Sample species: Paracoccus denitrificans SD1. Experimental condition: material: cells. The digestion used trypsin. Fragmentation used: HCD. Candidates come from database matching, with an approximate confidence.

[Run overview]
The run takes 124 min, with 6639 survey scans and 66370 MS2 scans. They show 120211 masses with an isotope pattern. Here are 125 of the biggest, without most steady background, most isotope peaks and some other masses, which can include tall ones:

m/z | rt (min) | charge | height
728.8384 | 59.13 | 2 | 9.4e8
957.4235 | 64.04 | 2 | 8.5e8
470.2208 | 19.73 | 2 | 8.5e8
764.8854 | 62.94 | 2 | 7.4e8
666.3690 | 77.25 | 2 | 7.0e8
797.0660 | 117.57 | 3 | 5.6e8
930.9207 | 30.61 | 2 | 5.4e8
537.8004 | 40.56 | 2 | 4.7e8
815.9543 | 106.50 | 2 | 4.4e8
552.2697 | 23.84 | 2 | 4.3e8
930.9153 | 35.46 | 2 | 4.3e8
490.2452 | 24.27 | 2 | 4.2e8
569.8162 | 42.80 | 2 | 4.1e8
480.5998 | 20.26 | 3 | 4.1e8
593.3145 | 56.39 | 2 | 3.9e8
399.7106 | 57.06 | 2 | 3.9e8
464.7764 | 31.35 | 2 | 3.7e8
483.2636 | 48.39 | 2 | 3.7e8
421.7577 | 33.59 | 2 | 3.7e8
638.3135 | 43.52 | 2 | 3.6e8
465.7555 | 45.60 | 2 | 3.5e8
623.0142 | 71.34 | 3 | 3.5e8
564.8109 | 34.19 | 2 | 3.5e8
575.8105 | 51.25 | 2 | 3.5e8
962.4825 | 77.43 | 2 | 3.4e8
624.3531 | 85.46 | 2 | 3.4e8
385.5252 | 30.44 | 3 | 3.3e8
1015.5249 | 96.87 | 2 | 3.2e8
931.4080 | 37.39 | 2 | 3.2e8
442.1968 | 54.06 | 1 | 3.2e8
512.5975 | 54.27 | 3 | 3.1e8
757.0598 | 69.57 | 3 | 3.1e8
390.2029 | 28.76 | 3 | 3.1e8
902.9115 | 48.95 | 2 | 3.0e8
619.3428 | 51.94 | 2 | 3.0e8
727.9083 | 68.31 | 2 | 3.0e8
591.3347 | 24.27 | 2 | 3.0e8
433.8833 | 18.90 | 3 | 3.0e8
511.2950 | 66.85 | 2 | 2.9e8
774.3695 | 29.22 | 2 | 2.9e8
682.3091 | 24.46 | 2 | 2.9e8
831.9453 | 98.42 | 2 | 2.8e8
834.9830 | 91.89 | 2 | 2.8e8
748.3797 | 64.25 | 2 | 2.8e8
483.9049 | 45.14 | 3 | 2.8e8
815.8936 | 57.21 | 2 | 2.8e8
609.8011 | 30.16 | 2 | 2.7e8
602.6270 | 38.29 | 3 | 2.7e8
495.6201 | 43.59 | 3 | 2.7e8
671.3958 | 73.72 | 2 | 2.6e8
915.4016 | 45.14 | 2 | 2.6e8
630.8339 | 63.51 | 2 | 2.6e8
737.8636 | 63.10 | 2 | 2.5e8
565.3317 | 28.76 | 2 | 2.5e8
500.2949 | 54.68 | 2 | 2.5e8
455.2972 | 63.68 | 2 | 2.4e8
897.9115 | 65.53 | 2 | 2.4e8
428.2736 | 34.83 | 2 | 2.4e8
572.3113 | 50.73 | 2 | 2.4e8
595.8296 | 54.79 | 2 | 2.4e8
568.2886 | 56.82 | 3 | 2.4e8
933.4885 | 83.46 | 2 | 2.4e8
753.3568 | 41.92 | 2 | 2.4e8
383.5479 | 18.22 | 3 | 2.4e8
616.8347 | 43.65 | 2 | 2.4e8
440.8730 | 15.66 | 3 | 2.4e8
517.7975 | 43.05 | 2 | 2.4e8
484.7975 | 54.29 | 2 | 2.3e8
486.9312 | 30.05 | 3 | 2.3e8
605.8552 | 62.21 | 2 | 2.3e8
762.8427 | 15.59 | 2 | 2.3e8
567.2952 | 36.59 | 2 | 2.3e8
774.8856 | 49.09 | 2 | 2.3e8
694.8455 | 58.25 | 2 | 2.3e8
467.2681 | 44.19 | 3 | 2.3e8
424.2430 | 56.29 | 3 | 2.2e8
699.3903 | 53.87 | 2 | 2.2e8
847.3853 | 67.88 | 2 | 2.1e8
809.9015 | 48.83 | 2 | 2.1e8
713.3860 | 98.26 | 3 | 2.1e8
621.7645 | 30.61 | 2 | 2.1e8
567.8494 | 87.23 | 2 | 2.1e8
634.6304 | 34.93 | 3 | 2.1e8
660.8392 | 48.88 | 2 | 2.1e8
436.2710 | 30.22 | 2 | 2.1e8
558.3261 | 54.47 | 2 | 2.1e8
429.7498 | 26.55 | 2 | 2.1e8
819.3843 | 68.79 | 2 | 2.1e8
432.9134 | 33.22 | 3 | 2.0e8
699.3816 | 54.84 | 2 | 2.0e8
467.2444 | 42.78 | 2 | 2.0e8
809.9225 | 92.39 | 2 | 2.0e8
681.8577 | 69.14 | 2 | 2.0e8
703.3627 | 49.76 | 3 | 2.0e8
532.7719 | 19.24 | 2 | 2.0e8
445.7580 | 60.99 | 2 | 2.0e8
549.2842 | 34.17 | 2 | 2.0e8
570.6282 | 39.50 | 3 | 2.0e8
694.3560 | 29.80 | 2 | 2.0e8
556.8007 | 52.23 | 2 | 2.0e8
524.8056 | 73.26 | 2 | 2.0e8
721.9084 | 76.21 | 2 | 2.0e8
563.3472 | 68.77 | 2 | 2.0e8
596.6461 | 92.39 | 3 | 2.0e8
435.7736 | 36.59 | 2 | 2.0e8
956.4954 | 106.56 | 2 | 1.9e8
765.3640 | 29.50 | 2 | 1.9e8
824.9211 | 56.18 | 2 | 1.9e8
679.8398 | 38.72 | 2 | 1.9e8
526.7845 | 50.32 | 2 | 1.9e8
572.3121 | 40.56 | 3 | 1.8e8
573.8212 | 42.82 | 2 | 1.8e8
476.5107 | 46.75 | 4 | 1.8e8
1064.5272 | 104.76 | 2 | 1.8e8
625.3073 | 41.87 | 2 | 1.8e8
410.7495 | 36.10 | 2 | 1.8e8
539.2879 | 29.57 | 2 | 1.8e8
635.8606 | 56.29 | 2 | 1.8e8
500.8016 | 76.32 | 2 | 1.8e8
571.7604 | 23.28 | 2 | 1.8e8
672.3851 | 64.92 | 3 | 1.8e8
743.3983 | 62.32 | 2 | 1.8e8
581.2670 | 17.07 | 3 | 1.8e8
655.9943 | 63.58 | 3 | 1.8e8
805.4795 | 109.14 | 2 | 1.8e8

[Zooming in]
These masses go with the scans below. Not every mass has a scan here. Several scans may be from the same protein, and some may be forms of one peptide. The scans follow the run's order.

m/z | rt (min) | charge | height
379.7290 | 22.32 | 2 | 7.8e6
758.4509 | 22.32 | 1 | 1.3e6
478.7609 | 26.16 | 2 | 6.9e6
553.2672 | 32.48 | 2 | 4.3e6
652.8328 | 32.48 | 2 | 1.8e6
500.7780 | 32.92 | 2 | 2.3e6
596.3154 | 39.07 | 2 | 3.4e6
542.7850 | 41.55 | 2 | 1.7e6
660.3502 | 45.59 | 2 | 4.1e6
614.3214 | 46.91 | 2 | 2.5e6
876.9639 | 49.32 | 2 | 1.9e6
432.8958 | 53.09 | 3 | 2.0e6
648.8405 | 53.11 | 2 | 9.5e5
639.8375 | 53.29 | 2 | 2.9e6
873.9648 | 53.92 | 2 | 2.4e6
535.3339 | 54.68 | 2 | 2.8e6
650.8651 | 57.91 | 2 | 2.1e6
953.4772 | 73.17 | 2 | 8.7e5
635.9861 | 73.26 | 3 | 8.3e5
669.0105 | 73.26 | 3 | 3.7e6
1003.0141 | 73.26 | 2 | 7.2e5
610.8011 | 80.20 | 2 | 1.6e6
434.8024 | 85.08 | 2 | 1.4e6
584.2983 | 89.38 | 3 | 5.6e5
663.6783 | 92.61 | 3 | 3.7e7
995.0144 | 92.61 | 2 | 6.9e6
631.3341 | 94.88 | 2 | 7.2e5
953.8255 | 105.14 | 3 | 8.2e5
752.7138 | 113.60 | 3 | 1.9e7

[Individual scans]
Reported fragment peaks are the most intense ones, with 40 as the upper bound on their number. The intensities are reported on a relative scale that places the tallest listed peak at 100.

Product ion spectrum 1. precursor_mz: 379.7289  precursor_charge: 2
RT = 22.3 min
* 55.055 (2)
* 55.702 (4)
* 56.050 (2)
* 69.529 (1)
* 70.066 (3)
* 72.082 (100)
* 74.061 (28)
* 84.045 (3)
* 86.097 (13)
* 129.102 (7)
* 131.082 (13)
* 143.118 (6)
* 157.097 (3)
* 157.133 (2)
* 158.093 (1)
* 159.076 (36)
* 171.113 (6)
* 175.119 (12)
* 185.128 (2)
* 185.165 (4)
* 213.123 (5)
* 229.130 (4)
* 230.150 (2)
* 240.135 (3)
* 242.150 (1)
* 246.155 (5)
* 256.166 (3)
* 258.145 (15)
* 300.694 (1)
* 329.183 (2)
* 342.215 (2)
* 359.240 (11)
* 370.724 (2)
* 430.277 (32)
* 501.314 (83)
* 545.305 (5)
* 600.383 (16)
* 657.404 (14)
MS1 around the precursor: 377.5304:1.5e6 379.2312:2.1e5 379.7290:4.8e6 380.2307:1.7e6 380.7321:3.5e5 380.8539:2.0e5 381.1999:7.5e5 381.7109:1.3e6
Best candidate: TGVAALAR [99%]
From: Acetolactate synthase small subunit (Pden_2170, A1B418)
Assignments:
imm(V): 72.082
a1: 74.061
imm(L/I): 86.097
int(GV-CO): 129.102
a2: 131.082
int(VA-CO): 143.118
int(GV): 157.097
int(AL-CO): 157.133
y1-NH3: 158.093
b2: 159.076
int(VA): 171.113
y1: 175.119
int(AL): 185.128
y2-NH3: 229.130
a3: 230.150
b3-H2O: 240.135
int(VAA): 242.150
y2: 246.155
int(AAL): 256.166
b3: 258.145
y6^2: 300.694
b4: 329.183
y3-NH3: 342.215
y3: 359.240
precursor-H2O^2: 370.724
y4: 430.277
y5: 501.314
y6: 600.383
y7: 657.404

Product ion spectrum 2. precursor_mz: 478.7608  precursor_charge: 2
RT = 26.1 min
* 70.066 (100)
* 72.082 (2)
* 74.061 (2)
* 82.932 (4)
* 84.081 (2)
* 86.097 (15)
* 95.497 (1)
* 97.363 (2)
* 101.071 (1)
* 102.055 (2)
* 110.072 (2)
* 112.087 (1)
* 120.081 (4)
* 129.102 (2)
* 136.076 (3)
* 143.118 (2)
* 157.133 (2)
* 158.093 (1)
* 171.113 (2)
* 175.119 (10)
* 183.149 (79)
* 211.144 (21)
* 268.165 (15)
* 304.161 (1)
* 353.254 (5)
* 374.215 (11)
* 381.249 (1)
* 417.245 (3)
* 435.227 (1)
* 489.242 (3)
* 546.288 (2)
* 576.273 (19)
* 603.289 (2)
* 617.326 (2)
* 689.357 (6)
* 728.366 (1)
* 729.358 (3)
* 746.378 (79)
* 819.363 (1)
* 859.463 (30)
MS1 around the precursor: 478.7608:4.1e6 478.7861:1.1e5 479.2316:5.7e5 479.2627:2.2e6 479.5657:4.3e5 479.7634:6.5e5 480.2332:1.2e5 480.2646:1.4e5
Best candidate: PLGLSDQAR [99%]
From: Acetolactate synthase small subunit (Pden_2170, A1B418)
Assignments:
imm(P): 70.066
imm(L/I): 86.097
imm(Q): 101.071
imm(R-NH3): 112.087
int(LG-CO): 143.118
y1-NH3: 158.093
int(LG): 171.113
y1: 175.119
a2: 183.149
b2: 211.144
b3: 268.165
a4: 353.254
y3: 374.215
b4: 381.249
y4: 489.242
y5: 576.273
y6: 689.357
y7-H2O: 728.366
y7-NH3: 729.358
y7: 746.378
y8: 859.463

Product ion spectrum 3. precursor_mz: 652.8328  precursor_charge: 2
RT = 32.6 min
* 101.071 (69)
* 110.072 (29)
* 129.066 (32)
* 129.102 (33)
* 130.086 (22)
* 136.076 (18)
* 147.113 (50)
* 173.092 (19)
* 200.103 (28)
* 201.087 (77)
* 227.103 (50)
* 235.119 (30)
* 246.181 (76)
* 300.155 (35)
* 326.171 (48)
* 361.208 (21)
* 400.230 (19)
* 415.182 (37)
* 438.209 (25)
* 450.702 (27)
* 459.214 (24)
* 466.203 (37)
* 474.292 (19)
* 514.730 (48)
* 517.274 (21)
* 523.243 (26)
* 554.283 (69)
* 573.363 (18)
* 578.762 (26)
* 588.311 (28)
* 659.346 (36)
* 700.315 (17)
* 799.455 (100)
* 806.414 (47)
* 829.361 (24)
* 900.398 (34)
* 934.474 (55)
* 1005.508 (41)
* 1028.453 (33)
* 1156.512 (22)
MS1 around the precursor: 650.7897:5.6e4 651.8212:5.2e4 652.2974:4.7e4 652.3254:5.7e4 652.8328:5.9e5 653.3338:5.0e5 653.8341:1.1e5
Best candidate: AEVAGAFAASSPAR [99%]
From: RND efflux system, outer membrane lipoprotein, NodT family (Pden_2943, A1B683)
Assignments:
a2: 173.092
int(AGA): 200.103
b2: 201.087
b3: 300.155
y5: 517.274
y6: 588.311
y7: 659.346
y8: 806.414
y10: 934.474
y11: 1005.508

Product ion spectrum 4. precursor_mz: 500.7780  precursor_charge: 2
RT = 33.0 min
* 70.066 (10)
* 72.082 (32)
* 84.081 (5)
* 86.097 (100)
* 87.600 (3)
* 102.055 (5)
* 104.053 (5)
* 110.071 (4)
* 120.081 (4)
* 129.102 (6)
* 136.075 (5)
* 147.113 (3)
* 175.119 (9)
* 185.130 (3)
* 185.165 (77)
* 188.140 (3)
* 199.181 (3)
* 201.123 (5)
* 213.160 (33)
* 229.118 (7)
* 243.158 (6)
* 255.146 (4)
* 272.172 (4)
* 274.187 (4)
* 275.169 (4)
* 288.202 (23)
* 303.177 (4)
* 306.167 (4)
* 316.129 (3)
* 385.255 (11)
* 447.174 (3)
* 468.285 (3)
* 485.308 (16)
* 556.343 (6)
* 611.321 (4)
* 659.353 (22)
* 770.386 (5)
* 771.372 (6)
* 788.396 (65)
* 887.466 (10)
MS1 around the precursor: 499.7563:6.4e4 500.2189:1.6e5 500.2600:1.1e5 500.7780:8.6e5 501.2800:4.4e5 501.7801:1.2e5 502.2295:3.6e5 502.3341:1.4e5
Best candidate: LVEAAREGR [40%]
From: Mycothiol-dependent maleylpyruvate isomerase metal-binding domain-containing protein (Pden_0168, A1AYE0), if the peptide is right
Assignments:
imm(V): 72.082
imm(L/I): 86.097
imm(E): 102.055
y1: 175.119
a2: 185.165
int(VE-CO): 201.123
b2: 213.160
int(VE): 229.118
y6: 659.353
y7-H2O: 770.386
y7-NH3: 771.372
y7: 788.396
y8: 887.466

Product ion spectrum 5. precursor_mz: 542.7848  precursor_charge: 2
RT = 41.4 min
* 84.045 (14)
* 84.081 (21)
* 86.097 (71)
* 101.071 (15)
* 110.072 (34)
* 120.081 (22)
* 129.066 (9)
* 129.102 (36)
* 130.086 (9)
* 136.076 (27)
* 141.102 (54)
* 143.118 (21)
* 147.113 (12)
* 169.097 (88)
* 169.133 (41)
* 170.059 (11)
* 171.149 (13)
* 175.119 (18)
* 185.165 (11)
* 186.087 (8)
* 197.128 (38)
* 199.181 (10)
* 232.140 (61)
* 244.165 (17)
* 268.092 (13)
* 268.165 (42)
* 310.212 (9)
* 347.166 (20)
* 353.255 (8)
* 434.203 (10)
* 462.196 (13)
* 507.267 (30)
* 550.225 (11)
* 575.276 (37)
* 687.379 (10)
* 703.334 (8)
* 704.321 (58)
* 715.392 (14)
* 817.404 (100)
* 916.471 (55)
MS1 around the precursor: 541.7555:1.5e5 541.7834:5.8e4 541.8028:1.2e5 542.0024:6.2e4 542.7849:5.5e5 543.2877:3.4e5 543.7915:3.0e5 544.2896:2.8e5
Best candidate: APVLELDDGR [99%]
From: Glutathione S-transferase, C-terminal domain (Pden_3618, A1B841)
Assignments:
imm(E-H2O): 84.045
imm(L/I): 86.097
a2: 141.102
b2: 169.097
int(PV-CO): 169.133
y1: 175.119
int(PV): 197.128
y2: 232.140
b3: 268.165
int(PVL): 310.212
y3: 347.166
y4: 462.196
y9^2: 507.267
y5: 575.276
y6: 704.321
y7: 817.404
y8: 916.471

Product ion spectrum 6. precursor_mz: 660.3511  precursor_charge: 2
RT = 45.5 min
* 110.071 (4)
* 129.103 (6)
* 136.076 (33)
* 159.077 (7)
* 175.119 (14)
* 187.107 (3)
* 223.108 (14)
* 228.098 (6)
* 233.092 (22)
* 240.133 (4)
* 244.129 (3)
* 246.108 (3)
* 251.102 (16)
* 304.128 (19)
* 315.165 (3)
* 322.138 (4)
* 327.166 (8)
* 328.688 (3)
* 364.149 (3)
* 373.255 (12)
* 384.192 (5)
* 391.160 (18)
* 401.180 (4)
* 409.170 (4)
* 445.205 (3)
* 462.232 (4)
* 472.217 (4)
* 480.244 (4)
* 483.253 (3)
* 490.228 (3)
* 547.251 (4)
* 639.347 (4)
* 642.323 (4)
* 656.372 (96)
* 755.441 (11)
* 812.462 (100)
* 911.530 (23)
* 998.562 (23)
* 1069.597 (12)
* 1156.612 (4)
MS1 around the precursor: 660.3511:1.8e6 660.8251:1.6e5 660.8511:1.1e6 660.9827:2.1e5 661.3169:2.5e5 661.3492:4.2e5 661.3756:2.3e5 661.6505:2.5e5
Best candidate: YSASVGVPADVVR [99%]
From: RND efflux system, outer membrane lipoprotein, NodT family (Pden_2943, A1B683)
Assignments:
imm(Y): 136.076
int(SA): 159.077
y1: 175.119
int(SV): 187.107
a2: 223.108
int(SAS-H2O): 228.098
b2-H2O: 233.092
int(SVG): 244.129
int(SAS): 246.108
b2: 251.102
b3-H2O: 304.128
int(ASVG): 315.165
b3: 322.138
y6^2: 328.688
y3: 373.255
b4-H2O: 391.160
b4: 409.170
b5-H2O: 490.228
b6-H2O: 547.251
y6-NH3: 639.347
y6: 656.372
y7: 755.441
y8: 812.462
y9: 911.530
y10: 998.562
y11: 1069.597

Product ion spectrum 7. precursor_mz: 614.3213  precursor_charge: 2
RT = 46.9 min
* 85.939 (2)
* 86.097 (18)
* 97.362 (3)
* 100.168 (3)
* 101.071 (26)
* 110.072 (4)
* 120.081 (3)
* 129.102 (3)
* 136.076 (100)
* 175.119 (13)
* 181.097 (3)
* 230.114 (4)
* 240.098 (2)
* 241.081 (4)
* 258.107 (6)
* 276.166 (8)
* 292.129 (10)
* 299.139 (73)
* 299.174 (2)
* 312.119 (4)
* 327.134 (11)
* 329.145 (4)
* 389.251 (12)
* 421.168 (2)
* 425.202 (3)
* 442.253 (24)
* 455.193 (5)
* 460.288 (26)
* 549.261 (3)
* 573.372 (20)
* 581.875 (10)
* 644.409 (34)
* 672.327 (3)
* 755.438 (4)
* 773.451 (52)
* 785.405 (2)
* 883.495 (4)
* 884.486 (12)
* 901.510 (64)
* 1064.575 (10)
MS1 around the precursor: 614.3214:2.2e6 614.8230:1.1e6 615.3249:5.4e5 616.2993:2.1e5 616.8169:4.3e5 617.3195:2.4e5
Best candidate: YYQEALALTR [99%]
From: RND efflux system, outer membrane lipoprotein, NodT family (Pden_2943, A1B683)
Assignments:
imm(L/I): 86.097
imm(Q): 101.071
imm(Y): 136.076
y1: 175.119
int(QE-CO): 230.114
int(QE-H2O): 240.098
int(QE): 258.107
y2: 276.166
int(YQ): 292.129
a2: 299.139
b2: 327.134
int(QEA): 329.145
y3: 389.251
y8-H2O^2: 442.253
b3: 455.193
y4: 460.288
y5: 573.372
y6: 644.409
y7-H2O: 755.438
y7: 773.451
y8-H2O: 883.495
y8-NH3: 884.486
y8: 901.510
y9: 1064.575

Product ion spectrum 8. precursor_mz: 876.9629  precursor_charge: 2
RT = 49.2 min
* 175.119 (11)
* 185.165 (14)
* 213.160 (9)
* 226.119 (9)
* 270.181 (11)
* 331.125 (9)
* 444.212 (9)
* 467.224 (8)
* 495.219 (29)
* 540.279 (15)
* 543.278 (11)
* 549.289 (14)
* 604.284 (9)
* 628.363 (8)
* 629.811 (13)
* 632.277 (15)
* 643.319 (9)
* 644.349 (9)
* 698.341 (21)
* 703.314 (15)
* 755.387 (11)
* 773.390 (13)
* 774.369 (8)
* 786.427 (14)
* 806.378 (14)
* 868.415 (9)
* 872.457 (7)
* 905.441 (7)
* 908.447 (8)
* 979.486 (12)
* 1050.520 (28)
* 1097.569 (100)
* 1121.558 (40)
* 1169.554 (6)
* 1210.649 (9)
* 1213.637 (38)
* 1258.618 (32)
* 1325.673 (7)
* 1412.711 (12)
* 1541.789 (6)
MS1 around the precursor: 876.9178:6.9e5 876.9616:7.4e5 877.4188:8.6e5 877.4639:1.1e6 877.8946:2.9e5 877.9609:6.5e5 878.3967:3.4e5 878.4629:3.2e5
Best candidate: LVGASDLPQVEAQGAAAR [99%]
From: RND efflux system, outer membrane lipoprotein, NodT family (Pden_2943, A1B683)
Assignments:
y1: 175.119
a2: 185.165
b2: 213.160
int(PQ): 226.119
b3: 270.181
int(GASD): 331.125
y11-H2O^2: 540.279
b6: 543.278
y11^2: 549.289
y7: 644.349
y14-NH3^2: 698.341
y8-H2O: 755.387
y8: 773.390
y9: 872.457
y11: 1097.569
y12: 1210.649
y13: 1325.673
y14: 1412.711

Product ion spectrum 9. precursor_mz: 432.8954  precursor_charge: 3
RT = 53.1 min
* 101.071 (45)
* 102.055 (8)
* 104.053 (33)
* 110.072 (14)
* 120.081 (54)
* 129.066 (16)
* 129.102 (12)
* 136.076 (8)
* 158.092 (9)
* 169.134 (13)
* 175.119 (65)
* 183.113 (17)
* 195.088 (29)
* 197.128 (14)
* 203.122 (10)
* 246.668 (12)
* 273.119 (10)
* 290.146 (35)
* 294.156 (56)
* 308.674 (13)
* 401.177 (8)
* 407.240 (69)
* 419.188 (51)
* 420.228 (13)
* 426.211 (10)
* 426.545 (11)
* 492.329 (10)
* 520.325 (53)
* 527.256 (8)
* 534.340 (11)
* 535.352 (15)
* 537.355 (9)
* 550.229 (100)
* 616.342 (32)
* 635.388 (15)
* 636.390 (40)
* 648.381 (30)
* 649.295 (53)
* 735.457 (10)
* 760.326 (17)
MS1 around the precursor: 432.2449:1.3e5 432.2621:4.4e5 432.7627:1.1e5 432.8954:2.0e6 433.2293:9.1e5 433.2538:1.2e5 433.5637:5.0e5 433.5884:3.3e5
Best candidate: GHVLLQVMEDR [99%]
From: Glutathione S-transferase, C-terminal domain (Pden_3618, A1B841)
Assignments:
imm(Q): 101.071
imm(E): 102.055
imm(M): 104.053
imm(H): 110.072
y1-NH3: 158.092
y1: 175.119
b2: 195.088
y2-NH3: 273.119
y2: 290.146
b3: 294.156
y3-H2O: 401.177
b4: 407.240
y3: 419.188
a5: 492.329
b5: 520.325
y4: 550.229
b6: 648.381
y5: 649.295
y6-NH3: 760.326

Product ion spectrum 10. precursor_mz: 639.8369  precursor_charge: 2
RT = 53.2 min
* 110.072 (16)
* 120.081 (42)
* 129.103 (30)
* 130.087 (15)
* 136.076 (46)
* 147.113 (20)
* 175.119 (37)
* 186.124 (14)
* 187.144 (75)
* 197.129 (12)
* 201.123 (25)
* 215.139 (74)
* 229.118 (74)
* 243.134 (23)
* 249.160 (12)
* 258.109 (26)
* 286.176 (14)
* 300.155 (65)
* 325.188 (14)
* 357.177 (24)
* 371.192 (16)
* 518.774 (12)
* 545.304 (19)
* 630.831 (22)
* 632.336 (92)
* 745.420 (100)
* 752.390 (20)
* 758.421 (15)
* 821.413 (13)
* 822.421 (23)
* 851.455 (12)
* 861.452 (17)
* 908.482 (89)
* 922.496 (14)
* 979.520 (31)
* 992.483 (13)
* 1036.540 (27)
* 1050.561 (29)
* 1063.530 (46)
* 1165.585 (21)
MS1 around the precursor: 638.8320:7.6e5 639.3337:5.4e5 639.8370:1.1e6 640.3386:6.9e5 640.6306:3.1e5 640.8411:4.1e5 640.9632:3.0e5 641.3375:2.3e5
Best candidate: LDAAYLSAEVAR [99%]
From: RND efflux system, outer membrane lipoprotein, NodT family (Pden_2943, A1B683)
Assignments:
imm(Y): 136.076
y1: 175.119
a2: 201.123
b2: 229.118
int(DAA): 258.109
b3: 300.155
b4: 371.192
y5: 545.304
precursor-H2O^2: 630.831
y6: 632.336
y7: 745.420
y8: 908.482
y9: 979.520
y10: 1050.561
y11: 1165.585

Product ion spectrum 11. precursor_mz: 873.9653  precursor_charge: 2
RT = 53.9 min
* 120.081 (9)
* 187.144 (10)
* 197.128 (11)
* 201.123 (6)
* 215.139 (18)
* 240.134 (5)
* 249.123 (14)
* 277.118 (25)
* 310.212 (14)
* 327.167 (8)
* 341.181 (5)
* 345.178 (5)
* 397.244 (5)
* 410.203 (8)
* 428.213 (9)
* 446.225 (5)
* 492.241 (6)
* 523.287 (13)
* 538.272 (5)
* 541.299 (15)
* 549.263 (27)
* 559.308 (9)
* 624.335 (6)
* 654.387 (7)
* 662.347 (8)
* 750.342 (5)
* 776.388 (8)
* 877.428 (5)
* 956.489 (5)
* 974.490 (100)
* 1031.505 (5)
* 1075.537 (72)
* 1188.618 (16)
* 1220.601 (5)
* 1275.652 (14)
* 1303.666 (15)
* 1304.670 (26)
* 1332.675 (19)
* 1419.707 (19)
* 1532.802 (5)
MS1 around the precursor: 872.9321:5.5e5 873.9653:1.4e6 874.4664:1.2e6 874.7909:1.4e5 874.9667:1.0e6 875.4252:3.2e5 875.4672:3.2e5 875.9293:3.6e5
Best candidate: LTLSGSITPTNIGGGGSSK [99%]
From: RND efflux system, outer membrane lipoprotein, NodT family (Pden_2943, A1B683)
Assignments:
a2: 187.144
b2-H2O: 197.128
int(LS): 201.123
b2: 215.139
b3-H2O: 310.212
int(LSGS): 345.178
b4-H2O: 397.244
y6: 492.241
y12^2: 538.272
b6-H2O: 541.299
y7: 549.263
b6: 559.308
b7-H2O: 654.387
y8: 662.347
y9: 776.388
y11: 974.490
y12: 1075.537
y13: 1188.618
y14: 1275.652
y15: 1332.675
y16: 1419.707
y17: 1532.802

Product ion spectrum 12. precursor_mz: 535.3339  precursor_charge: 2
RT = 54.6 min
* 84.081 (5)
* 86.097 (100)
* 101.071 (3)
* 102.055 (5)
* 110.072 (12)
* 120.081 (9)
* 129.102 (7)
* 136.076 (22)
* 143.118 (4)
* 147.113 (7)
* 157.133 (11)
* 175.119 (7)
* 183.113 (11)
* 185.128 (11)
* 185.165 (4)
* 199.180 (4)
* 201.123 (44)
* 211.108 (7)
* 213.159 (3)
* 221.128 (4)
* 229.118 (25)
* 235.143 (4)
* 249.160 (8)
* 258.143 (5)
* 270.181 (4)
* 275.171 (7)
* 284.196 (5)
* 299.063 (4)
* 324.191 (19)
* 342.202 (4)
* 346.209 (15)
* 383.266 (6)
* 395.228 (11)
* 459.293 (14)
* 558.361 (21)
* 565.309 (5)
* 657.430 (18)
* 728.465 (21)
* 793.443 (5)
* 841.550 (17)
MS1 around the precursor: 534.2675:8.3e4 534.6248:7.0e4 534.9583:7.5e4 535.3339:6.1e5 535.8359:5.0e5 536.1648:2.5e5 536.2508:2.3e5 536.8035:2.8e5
Best candidate: EVLAVVIAQK [99%]
From: DUF2189 domain-containing protein (Pden_4475, A1BAJ5)
Assignments:
imm(K-NH3): 84.081
imm(L/I): 86.097
imm(Q): 101.071
a1: 102.055
y1-H2O: 129.102
y1: 147.113
int(LA-CO): 157.133
int(LA): 185.128
int(VL-CO): 185.165
a2: 201.123
b2-H2O: 211.108
int(VL): 213.159
b2: 229.118
y2-NH3: 258.143
int(AVV): 270.181
y2: 275.171
int(VLA): 284.196
b3-H2O: 324.191
b3: 342.202
y3: 346.209
int(VLAV): 383.266
b4-H2O: 395.228
y4: 459.293
y5: 558.361
y6: 657.430
y7: 728.465
y8: 841.550

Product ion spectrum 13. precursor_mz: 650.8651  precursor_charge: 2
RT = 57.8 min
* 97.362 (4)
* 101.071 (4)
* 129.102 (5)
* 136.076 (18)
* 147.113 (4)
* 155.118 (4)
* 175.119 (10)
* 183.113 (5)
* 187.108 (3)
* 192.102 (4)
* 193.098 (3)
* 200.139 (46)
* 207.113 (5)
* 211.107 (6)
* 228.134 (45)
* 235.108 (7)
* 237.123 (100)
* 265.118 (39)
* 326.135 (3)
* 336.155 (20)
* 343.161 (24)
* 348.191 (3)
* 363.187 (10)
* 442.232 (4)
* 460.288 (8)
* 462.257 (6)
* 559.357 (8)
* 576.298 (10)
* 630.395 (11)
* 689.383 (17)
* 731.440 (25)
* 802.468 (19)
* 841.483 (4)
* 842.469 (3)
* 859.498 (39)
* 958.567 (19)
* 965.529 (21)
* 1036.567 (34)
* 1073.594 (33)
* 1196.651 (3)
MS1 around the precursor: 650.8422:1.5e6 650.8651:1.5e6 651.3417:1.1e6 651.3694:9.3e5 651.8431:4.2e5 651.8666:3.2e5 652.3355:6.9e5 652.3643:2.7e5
Best candidate: NLDVQTAVATIR [99%]
From: RND efflux system, outer membrane lipoprotein, NodT family (Pden_2943, A1B683)
Assignments:
imm(Q): 101.071
y1: 175.119
a2: 200.139
b2-NH3: 211.107
b2: 228.134
b3-NH3: 326.135
b3: 343.161
b4: 442.232
y4: 460.288
y5: 559.357
y6: 630.395
y7: 731.440
y8-H2O: 841.483
y8-NH3: 842.469
y8: 859.498
y9: 958.567
y10: 1073.594

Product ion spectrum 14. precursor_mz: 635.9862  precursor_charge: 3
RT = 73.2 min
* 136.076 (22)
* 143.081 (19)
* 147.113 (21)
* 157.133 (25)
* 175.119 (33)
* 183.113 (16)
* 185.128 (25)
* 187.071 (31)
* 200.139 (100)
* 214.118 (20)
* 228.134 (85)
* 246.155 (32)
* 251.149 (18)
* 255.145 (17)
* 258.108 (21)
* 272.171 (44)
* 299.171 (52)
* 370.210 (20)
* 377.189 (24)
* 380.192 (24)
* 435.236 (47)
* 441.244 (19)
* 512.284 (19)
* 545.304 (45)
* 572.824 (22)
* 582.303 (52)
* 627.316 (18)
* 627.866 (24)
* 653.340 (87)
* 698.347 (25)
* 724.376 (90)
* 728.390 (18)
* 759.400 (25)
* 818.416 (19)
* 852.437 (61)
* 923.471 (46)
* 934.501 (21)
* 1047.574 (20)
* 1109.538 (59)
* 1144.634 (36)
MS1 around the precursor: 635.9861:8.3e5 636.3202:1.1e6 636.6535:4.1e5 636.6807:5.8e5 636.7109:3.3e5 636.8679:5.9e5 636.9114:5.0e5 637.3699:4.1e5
Best candidate: NLAAAAADVGEAQAAFYPR [99%]
From: RND efflux system, outer membrane lipoprotein, NodT family (Pden_2943, A1B683)
Assignments:
imm(Y): 136.076
int(AA): 143.081
int(LA-CO): 157.133
y1: 175.119
int(LA): 185.128
int(AD): 187.071
a2: 200.139
int(AAA): 214.118
b2: 228.134
y2-NH3: 255.145
int(AAD): 258.108
y2: 272.171
b3: 299.171
b4: 370.210
y3: 435.236
b5: 441.244
b6: 512.284
y4: 582.303
y5: 653.340
b8: 698.347
y6: 724.376
y7: 852.437
y8: 923.471
y10: 1109.538

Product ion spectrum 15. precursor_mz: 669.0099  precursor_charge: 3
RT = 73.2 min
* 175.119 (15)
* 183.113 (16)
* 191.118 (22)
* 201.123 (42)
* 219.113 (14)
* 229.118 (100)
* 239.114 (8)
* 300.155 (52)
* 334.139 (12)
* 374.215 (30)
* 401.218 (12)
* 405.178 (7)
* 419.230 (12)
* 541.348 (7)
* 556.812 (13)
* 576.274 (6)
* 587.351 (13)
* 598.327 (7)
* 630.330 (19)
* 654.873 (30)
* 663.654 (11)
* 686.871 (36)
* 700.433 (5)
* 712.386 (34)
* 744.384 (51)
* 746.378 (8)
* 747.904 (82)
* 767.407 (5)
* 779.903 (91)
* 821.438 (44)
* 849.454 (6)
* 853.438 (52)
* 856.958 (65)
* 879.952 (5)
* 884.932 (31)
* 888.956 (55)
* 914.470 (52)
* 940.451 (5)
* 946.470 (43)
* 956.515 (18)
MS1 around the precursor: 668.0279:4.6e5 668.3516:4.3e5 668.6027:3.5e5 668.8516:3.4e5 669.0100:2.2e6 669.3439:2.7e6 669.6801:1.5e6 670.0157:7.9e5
Compared with scan 2, this peptide measures about 1048.50 Da heavier. The peaks in common include that scan's y1, y3 and y5.
Best candidate: LDAFADLM(+15.99)RPLGLSDQAR [99%]
From: Acetolactate synthase small subunit (Pden_2170, A1B418)
Assignments:
y1: 175.119
int(AF-CO): 191.118
a2: 201.123
int(AF): 219.113
b2: 229.118
b3: 300.155
int(DAF): 334.139
y3: 374.215
int(DAFA): 405.178
y10^2: 556.812
y5: 576.274
b11^2: 630.330
y12-CH4SO^2: 654.873
y12^2: 686.871
y13-CH4SO^2: 712.386
y13^2: 744.384
b7: 746.378
y14-CH4SO^2: 747.904
y14^2: 779.903
y15-CH4SO^2: 821.438
y15^2: 853.438
y16-CH4SO^2: 856.958
y16-H2O^2: 879.952
y16^2: 888.956
y17-CH4SO^2: 914.470
y17^2: 946.470
y9: 956.515

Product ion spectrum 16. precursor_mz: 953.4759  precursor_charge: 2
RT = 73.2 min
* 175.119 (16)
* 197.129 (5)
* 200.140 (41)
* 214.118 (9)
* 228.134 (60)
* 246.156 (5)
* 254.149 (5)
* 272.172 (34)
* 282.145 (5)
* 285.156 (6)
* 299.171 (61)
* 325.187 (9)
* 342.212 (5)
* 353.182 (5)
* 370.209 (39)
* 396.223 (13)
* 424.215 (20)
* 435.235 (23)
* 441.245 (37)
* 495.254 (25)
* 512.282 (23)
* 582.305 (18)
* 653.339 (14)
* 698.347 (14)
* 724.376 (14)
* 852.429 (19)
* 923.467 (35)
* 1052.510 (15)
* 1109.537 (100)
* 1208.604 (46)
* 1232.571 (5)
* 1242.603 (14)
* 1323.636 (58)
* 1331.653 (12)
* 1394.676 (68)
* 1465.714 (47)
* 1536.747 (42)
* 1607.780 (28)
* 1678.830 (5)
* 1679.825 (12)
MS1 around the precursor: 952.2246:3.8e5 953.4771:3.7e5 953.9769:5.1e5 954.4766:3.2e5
Same neutral mass as scan 14, at another charge and at about the same time. The peaks in common include that scan's y2, y3, y4, y5, y6, y7, y8 and y10.
Best candidate: NLAAAAADVGEAQAAFYPR [99%]
From: RND efflux system, outer membrane lipoprotein, NodT family (Pden_2943, A1B683)
Assignments:
y1: 175.119
a2: 200.140
int(AAA): 214.118
b2: 228.134
y2: 272.172
b3-NH3: 282.145
int(AAAA): 285.156
b3: 299.171
a4: 342.212
b4-NH3: 353.182
b4: 370.209
b5-NH3: 424.215
y3: 435.235
b5: 441.245
b6-NH3: 495.254
b6: 512.282
y4: 582.305
y5: 653.339
b8: 698.347
y6: 724.376
y7: 852.429
y8: 923.467
y9: 1052.510
y10: 1109.537
y11: 1208.604
y12: 1323.636
y13: 1394.676
y14: 1465.714
y15: 1536.747
y16: 1607.780
y17: 1678.830

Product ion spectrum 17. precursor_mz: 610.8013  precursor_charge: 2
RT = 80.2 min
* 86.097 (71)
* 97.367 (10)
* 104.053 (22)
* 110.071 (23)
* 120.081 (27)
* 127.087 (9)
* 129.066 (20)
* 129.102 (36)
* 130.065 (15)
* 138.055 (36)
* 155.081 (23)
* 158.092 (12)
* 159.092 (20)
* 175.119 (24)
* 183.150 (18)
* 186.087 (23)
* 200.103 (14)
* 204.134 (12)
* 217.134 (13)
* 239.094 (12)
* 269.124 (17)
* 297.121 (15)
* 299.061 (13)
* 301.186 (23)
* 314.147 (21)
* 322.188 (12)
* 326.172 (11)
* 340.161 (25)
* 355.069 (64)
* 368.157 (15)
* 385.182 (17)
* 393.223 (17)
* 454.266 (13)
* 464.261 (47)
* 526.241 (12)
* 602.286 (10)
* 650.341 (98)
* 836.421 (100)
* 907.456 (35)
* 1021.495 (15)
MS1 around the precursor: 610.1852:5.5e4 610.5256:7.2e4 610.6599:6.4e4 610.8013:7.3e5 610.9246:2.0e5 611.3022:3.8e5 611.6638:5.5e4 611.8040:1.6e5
Best candidate: AGANAWWAAFR [99%]
From: RND efflux system, outer membrane lipoprotein, NodT family (Pden_2943, A1B683)
Assignments:
imm(F): 120.081
b2: 129.066
y1-NH3: 158.092
imm(W): 159.092
y1: 175.119
int(AN): 186.087
b3: 200.103
b4-NH3: 297.121
b4: 314.147
y2: 322.188
b5-NH3: 368.157
b5: 385.182
y3: 393.223
y4: 464.261
precursor-NH3^2: 602.286
y5: 650.341
y6: 836.421
y7: 907.456
y8: 1021.495

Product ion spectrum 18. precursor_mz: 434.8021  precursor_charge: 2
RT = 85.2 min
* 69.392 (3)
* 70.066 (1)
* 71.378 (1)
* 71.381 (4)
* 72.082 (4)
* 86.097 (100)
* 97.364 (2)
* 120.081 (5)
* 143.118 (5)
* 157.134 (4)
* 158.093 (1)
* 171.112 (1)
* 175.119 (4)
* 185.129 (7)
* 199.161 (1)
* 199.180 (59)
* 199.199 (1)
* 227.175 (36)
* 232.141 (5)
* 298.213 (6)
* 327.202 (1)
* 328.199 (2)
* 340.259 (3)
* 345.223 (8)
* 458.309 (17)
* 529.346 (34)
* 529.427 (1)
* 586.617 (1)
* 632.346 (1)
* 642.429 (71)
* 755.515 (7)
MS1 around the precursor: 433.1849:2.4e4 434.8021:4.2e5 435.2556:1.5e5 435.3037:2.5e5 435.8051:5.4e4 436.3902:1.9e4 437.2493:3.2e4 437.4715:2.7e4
Best candidate: LLLALLGR [99%]
From: Glutathione S-transferase, C-terminal domain (Pden_3618, A1B841)
Assignments:
imm(L/I): 86.097
int(LG-CO): 143.118
int(LA-CO): 157.134
y1-NH3: 158.093
int(LG): 171.112
y1: 175.119
int(LA): 185.129
a2: 199.180
b2: 227.175
y2: 232.141
int(LLA): 298.213
y3-NH3: 328.199
b3: 340.259
y3: 345.223
y4: 458.309
y5: 529.346
y6: 642.429
y7: 755.515

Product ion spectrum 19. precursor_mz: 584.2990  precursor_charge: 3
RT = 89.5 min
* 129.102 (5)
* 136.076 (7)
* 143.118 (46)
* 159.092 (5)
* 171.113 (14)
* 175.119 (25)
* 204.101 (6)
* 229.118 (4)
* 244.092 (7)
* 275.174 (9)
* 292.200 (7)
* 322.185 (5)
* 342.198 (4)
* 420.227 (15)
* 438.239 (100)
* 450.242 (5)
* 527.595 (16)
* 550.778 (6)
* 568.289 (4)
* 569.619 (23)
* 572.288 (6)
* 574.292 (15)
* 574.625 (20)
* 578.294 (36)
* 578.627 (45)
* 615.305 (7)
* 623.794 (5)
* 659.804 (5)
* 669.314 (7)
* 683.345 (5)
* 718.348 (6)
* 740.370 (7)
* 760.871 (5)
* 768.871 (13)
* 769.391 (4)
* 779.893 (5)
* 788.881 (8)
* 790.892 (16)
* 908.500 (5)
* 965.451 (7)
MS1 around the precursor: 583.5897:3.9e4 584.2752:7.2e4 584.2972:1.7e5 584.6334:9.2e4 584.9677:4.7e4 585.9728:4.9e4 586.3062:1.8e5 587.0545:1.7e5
Best candidate: unassigned

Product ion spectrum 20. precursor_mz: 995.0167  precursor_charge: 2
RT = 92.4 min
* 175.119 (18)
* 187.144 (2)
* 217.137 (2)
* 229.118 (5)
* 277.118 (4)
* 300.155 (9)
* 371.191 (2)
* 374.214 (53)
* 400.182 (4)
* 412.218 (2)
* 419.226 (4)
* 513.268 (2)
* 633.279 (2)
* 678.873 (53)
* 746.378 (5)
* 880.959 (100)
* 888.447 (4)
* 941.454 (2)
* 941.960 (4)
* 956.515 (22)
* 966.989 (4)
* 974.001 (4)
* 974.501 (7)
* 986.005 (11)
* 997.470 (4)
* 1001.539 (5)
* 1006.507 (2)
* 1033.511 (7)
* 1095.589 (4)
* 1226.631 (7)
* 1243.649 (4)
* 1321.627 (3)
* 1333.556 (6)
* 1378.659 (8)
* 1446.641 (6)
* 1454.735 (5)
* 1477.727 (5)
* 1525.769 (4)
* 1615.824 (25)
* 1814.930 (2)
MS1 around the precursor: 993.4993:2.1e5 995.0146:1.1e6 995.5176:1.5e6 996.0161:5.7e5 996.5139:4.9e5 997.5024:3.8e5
Against scan 15, this peptide measures about 15.99 Da lighter. Shared peaks include scan 15's b2, b3, b7, y1, y3 and y9. Moved by the same mass, divided by the ion's charge: that scan's y12^2 to 678.873, y16^2 to 880.959.
Best candidate: LDAFADLMRPLGLSDQAR [90%]
From: Acetolactate synthase small subunit (Pden_2170, A1B418)
Assignments:
y1: 175.119
b2: 229.118
b3: 300.155
y3: 374.214
y12^2: 678.873
b7: 746.378
y16^2: 880.959
y9: 956.515
precursor-H2O^2: 986.005
b9: 1033.511
y10-NH3: 1095.589
b11-NH3: 1226.631
b11: 1243.649
y13-NH3: 1454.735
y14-NH3: 1525.769
b15: 1615.824

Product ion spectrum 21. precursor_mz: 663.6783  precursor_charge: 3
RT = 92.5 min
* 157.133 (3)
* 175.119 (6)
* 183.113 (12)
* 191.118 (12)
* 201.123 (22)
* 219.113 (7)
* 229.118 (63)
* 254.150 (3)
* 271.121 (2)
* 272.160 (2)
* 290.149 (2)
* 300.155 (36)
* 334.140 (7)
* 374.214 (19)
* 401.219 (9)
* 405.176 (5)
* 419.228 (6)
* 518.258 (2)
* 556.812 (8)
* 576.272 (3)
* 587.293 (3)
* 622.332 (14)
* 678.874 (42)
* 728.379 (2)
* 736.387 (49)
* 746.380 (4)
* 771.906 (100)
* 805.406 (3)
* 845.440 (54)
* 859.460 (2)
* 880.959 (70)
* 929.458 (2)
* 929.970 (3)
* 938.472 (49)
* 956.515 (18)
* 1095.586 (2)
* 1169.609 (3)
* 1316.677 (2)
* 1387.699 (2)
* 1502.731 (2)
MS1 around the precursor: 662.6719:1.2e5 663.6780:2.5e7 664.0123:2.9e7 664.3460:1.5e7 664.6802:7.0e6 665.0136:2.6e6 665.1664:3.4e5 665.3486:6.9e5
Same neutral mass as scan 20, in a different charge state and at about the same time. Shared peaks include scan 20's b2, b3, y1, y3, y9, y12^2 and y16^2.
Best candidate: LDAFADLMRPLGLSDQAR [99%]
From: Acetolactate synthase small subunit (Pden_2170, A1B418)
Assignments:
y1: 175.119
int(AF-CO): 191.118
a2: 201.123
int(AF): 219.113
b2: 229.118
a3: 272.160
int(AFA): 290.149
b3: 300.155
int(DAF): 334.140
y3: 374.214
int(DAFA): 405.176
b5: 518.258
y10^2: 556.812
y5: 576.272
b11^2: 622.332
y12^2: 678.874
y13^2: 736.387
y14^2: 771.906
y15^2: 845.440
y8: 859.460
y16^2: 880.959
y17-H2O^2: 929.458
y17^2: 938.472
y9: 956.515
y10-NH3: 1095.586

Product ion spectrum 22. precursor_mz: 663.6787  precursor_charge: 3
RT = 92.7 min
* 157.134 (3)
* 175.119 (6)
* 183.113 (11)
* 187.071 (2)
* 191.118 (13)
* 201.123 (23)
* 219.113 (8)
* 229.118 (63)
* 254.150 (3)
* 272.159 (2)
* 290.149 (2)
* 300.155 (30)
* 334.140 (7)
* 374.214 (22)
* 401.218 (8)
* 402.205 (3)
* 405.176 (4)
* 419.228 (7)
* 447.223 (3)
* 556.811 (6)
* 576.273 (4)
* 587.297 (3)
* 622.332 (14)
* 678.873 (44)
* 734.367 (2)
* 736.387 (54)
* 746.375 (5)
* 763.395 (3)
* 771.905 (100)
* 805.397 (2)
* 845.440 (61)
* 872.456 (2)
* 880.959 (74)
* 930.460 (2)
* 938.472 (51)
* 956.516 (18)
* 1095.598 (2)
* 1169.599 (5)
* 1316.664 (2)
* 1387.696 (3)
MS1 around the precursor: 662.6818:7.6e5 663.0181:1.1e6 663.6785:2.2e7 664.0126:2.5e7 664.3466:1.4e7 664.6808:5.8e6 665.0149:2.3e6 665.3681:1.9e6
Same precursor as scan 21 and at about the same time. Shared peaks include scan 21's y9, y10^2, y12^2, y13^2, y14^2, y15^2, y16^2 and y17^2.
Best candidate: LDAFADLMRPLGLSDQAR [99%]
From: Acetolactate synthase small subunit (Pden_2170, A1B418)
Assignments:
y1: 175.119
int(DA): 187.071
int(AF-CO): 191.118
a2: 201.123
int(AF): 219.113
b2: 229.118
a3: 272.159
int(AFA): 290.149
b3: 300.155
int(DAF): 334.140
y3: 374.214
int(DAFA): 405.176
a4: 419.228
b4: 447.223
y10^2: 556.811
y5: 576.273
b11^2: 622.332
y12^2: 678.873
y13^2: 736.387
b7: 746.375
y14-NH3^2: 763.395
y14^2: 771.905
y15^2: 845.440
y16^2: 880.959
y17^2: 938.472
y9: 956.516
y10-NH3: 1095.598

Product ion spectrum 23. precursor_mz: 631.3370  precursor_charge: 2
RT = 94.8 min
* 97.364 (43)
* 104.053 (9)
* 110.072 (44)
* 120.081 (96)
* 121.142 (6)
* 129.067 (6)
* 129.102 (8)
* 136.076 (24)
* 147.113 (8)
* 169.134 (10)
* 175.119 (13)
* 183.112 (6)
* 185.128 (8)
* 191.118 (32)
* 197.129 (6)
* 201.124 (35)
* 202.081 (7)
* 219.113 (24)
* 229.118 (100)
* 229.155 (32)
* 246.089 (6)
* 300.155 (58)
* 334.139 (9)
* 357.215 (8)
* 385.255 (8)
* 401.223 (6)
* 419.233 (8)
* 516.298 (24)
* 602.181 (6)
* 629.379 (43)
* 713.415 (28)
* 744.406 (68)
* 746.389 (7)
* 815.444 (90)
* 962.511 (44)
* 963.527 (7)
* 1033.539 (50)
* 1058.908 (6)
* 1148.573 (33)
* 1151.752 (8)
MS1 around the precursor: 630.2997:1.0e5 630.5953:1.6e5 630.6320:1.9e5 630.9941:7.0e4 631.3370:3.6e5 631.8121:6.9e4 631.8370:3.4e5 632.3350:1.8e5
Relative to scan 21, the neutral mass is about 727.35 Da lighter. The peaks in common include scan 21's b2 and b3. Moved by the same mass: scan 21's y9 to 229.155 (y2 here).
Best candidate: LDAFADLMRPL [90%]
From: Acetolactate synthase small subunit (Pden_2170, A1B418)
Assignments:
imm(M): 104.053
imm(F): 120.081
int(AF-CO): 191.118
a2: 201.124
int(AF): 219.113
b2: 229.118
y2: 229.155
b3: 300.155
int(DAF): 334.139
y3: 385.255
y4: 516.298
y5: 629.379
y6: 744.406
y7: 815.444
y8: 962.511
y9: 1033.539
y10: 1148.573

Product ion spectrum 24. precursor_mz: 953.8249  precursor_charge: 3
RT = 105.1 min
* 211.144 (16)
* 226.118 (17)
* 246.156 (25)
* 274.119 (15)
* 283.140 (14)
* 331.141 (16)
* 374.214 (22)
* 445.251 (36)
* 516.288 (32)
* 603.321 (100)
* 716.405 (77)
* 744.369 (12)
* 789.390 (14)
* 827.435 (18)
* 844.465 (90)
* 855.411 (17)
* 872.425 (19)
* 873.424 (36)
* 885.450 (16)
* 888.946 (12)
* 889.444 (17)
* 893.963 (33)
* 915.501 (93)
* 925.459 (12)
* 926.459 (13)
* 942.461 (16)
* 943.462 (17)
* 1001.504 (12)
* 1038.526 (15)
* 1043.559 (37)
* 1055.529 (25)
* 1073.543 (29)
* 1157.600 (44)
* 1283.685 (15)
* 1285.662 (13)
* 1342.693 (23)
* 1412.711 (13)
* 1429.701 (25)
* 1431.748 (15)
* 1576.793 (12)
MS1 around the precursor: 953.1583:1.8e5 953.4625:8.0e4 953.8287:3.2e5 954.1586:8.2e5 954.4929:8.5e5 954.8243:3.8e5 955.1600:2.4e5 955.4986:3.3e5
Best candidate: SWGFGPQISLPLFSGGANQAQLSAAQAR [99%]
From: RND efflux system, outer membrane lipoprotein, NodT family (Pden_2943, A1B683)
Assignments:
int(LP): 211.144
int(PQ): 226.118
y2: 246.156
b2: 274.119
int(GPQ): 283.140
b3: 331.141
y3: 374.214
y4: 445.251
y5: 516.288
y6: 603.321
y7: 716.405
y8-NH3: 827.435
y8: 844.465
b8-H2O: 855.411
b8: 873.424
y18-NH3^2: 885.450
y18^2: 893.963
y9: 915.501
y10: 1043.559
b10-H2O: 1055.529
b10: 1073.543
y11: 1157.600
b12: 1283.685
y13: 1285.662
y14: 1342.693
y15: 1429.701
y16: 1576.793

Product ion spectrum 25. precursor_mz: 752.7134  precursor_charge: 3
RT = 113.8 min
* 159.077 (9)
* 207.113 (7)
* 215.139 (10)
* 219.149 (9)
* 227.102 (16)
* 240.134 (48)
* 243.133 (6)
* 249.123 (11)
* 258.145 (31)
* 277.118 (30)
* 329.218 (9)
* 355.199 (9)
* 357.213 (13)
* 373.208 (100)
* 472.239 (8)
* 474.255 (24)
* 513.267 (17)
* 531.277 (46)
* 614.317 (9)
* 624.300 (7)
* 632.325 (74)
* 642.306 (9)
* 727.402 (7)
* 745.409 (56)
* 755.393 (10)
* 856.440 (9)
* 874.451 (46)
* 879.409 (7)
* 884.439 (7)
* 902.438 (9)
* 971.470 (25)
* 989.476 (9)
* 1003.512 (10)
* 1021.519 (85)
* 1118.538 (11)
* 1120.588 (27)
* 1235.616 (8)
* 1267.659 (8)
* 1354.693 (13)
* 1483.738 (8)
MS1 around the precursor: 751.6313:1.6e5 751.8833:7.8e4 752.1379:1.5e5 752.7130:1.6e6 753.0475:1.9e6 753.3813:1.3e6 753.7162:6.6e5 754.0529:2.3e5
Best candidate: ASVVDSTLESFVFEITGTPEK [99%]
From: Acetolactate synthase small subunit (Pden_2170, A1B418)
Assignments:
b2: 159.077
int(TL): 215.139
int(PE): 227.102
b3-H2O: 240.134
int(LE): 243.133
int(FE-CO): 249.123
b3: 258.145
int(FE): 277.118
a4: 329.218
y3-H2O: 355.199
b4: 357.213
y3: 373.208
b5: 472.239
y4: 474.255
y5-H2O: 513.267
y5: 531.277
y6-H2O: 614.317
y6: 632.325
b7-H2O: 642.306
y7-H2O: 727.402
y7: 745.409
b8-H2O: 755.393
y8-H2O: 856.440
y8: 874.451
b9-H2O: 884.439
b9: 902.438
b10-H2O: 971.470
b10: 989.476
y9-H2O: 1003.512
y9: 1021.519
b11-H2O: 1118.538
y10: 1120.588
b12: 1235.616
y11: 1267.659
y12: 1354.693
y13: 1483.738

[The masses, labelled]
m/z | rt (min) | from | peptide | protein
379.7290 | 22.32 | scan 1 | TGVAALAR | Acetolactate synthase small subunit (A1B418)
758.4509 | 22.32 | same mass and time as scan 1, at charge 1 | TGVAALAR | Acetolactate synthase small subunit (A1B418)
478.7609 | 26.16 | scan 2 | PLGLSDQAR | Acetolactate synthase small subunit (A1B418)
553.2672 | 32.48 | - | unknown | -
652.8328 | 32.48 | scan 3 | AEVAGAFAASSPAR | RND efflux system, outer membrane lipoprotein, NodT family (A1B683)
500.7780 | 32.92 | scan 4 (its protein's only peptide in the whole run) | LVEAAREGR (only a guess) | Mycothiol-dependent maleylpyruvate isomerase metal-binding domain-containing protein (A1AYE0), if the peptide is right (rests on one peptide)
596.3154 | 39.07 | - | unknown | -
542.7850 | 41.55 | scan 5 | APVLELDDGR | Glutathione S-transferase, C-terminal domain (A1B841)
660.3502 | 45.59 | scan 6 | YSASVGVPADVVR | RND efflux system, outer membrane lipoprotein, NodT family (A1B683)
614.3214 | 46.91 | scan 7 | YYQEALALTR | RND efflux system, outer membrane lipoprotein, NodT family (A1B683)
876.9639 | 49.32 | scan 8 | LVGASDLPQVEAQGAAAR | RND efflux system, outer membrane lipoprotein, NodT family (A1B683)
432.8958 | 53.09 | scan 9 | GHVLLQVMEDR | Glutathione S-transferase, C-terminal domain (A1B841)
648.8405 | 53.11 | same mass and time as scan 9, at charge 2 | GHVLLQVMEDR | Glutathione S-transferase, C-terminal domain (A1B841)
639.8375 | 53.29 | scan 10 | LDAAYLSAEVAR | RND efflux system, outer membrane lipoprotein, NodT family (A1B683)
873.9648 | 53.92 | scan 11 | LTLSGSITPTNIGGGGSSK | RND efflux system, outer membrane lipoprotein, NodT family (A1B683)
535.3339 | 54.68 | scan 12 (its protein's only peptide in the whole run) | EVLAVVIAQK | DUF2189 domain-containing protein (A1BAJ5) (rests on one peptide)
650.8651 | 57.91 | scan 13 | NLDVQTAVATIR | RND efflux system, outer membrane lipoprotein, NodT family (A1B683)
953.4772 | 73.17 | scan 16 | NLAAAAADVGEAQAAFYPR | RND efflux system, outer membrane lipoprotein, NodT family (A1B683)
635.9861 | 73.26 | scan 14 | NLAAAAADVGEAQAAFYPR | RND efflux system, outer membrane lipoprotein, NodT family (A1B683)
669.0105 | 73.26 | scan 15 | LDAFADLM(+15.99)RPLGLSDQAR | Acetolactate synthase small subunit (A1B418)
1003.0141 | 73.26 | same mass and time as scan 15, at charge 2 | LDAFADLM(+15.99)RPLGLSDQAR | Acetolactate synthase small subunit (A1B418)
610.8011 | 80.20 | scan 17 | AGANAWWAAFR | RND efflux system, outer membrane lipoprotein, NodT family (A1B683)
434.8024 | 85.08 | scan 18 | LLLALLGR | Glutathione S-transferase, C-terminal domain (A1B841)
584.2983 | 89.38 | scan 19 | unknown | -
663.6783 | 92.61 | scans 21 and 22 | LDAFADLMRPLGLSDQAR | Acetolactate synthase small subunit (A1B418)
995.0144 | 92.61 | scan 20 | LDAFADLMRPLGLSDQAR | Acetolactate synthase small subunit (A1B418)
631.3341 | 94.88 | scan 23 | LDAFADLMRPL | Acetolactate synthase small subunit (A1B418)
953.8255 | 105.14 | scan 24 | SWGFGPQISLPLFSGGANQAQLSAAQAR | RND efflux system, outer membrane lipoprotein, NodT family (A1B683)
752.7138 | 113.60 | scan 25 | ASVVDSTLESFVFEITGTPEK | Acetolactate synthase small subunit (A1B418)

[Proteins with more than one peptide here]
- Scans 1, 2, 15, 20, 21, 22, 23 and 25: 5 peptides of Acetolactate synthase small subunit (Pden_2170, A1B418). These scans cover residues 138-184 of its 186 residues.
- Scans 3, 6, 7, 8, 10, 11, 13, 14, 16, 17 and 24: 10 peptides of RND efflux system, outer membrane lipoprotein, NodT family (Pden_2943, A1B683). These scans cover residues 35-48, 50-60, 75-86, 94-111, 149-160, 176-185, 266-278 and 289-354 of its 482 residues.
- Scans 5, 9 and 18: 3 peptides of Glutathione S-transferase, C-terminal domain (Pden_3618, A1B841). These scans cover residues 17-24, 52-61 and 133-143 of its 201 residues.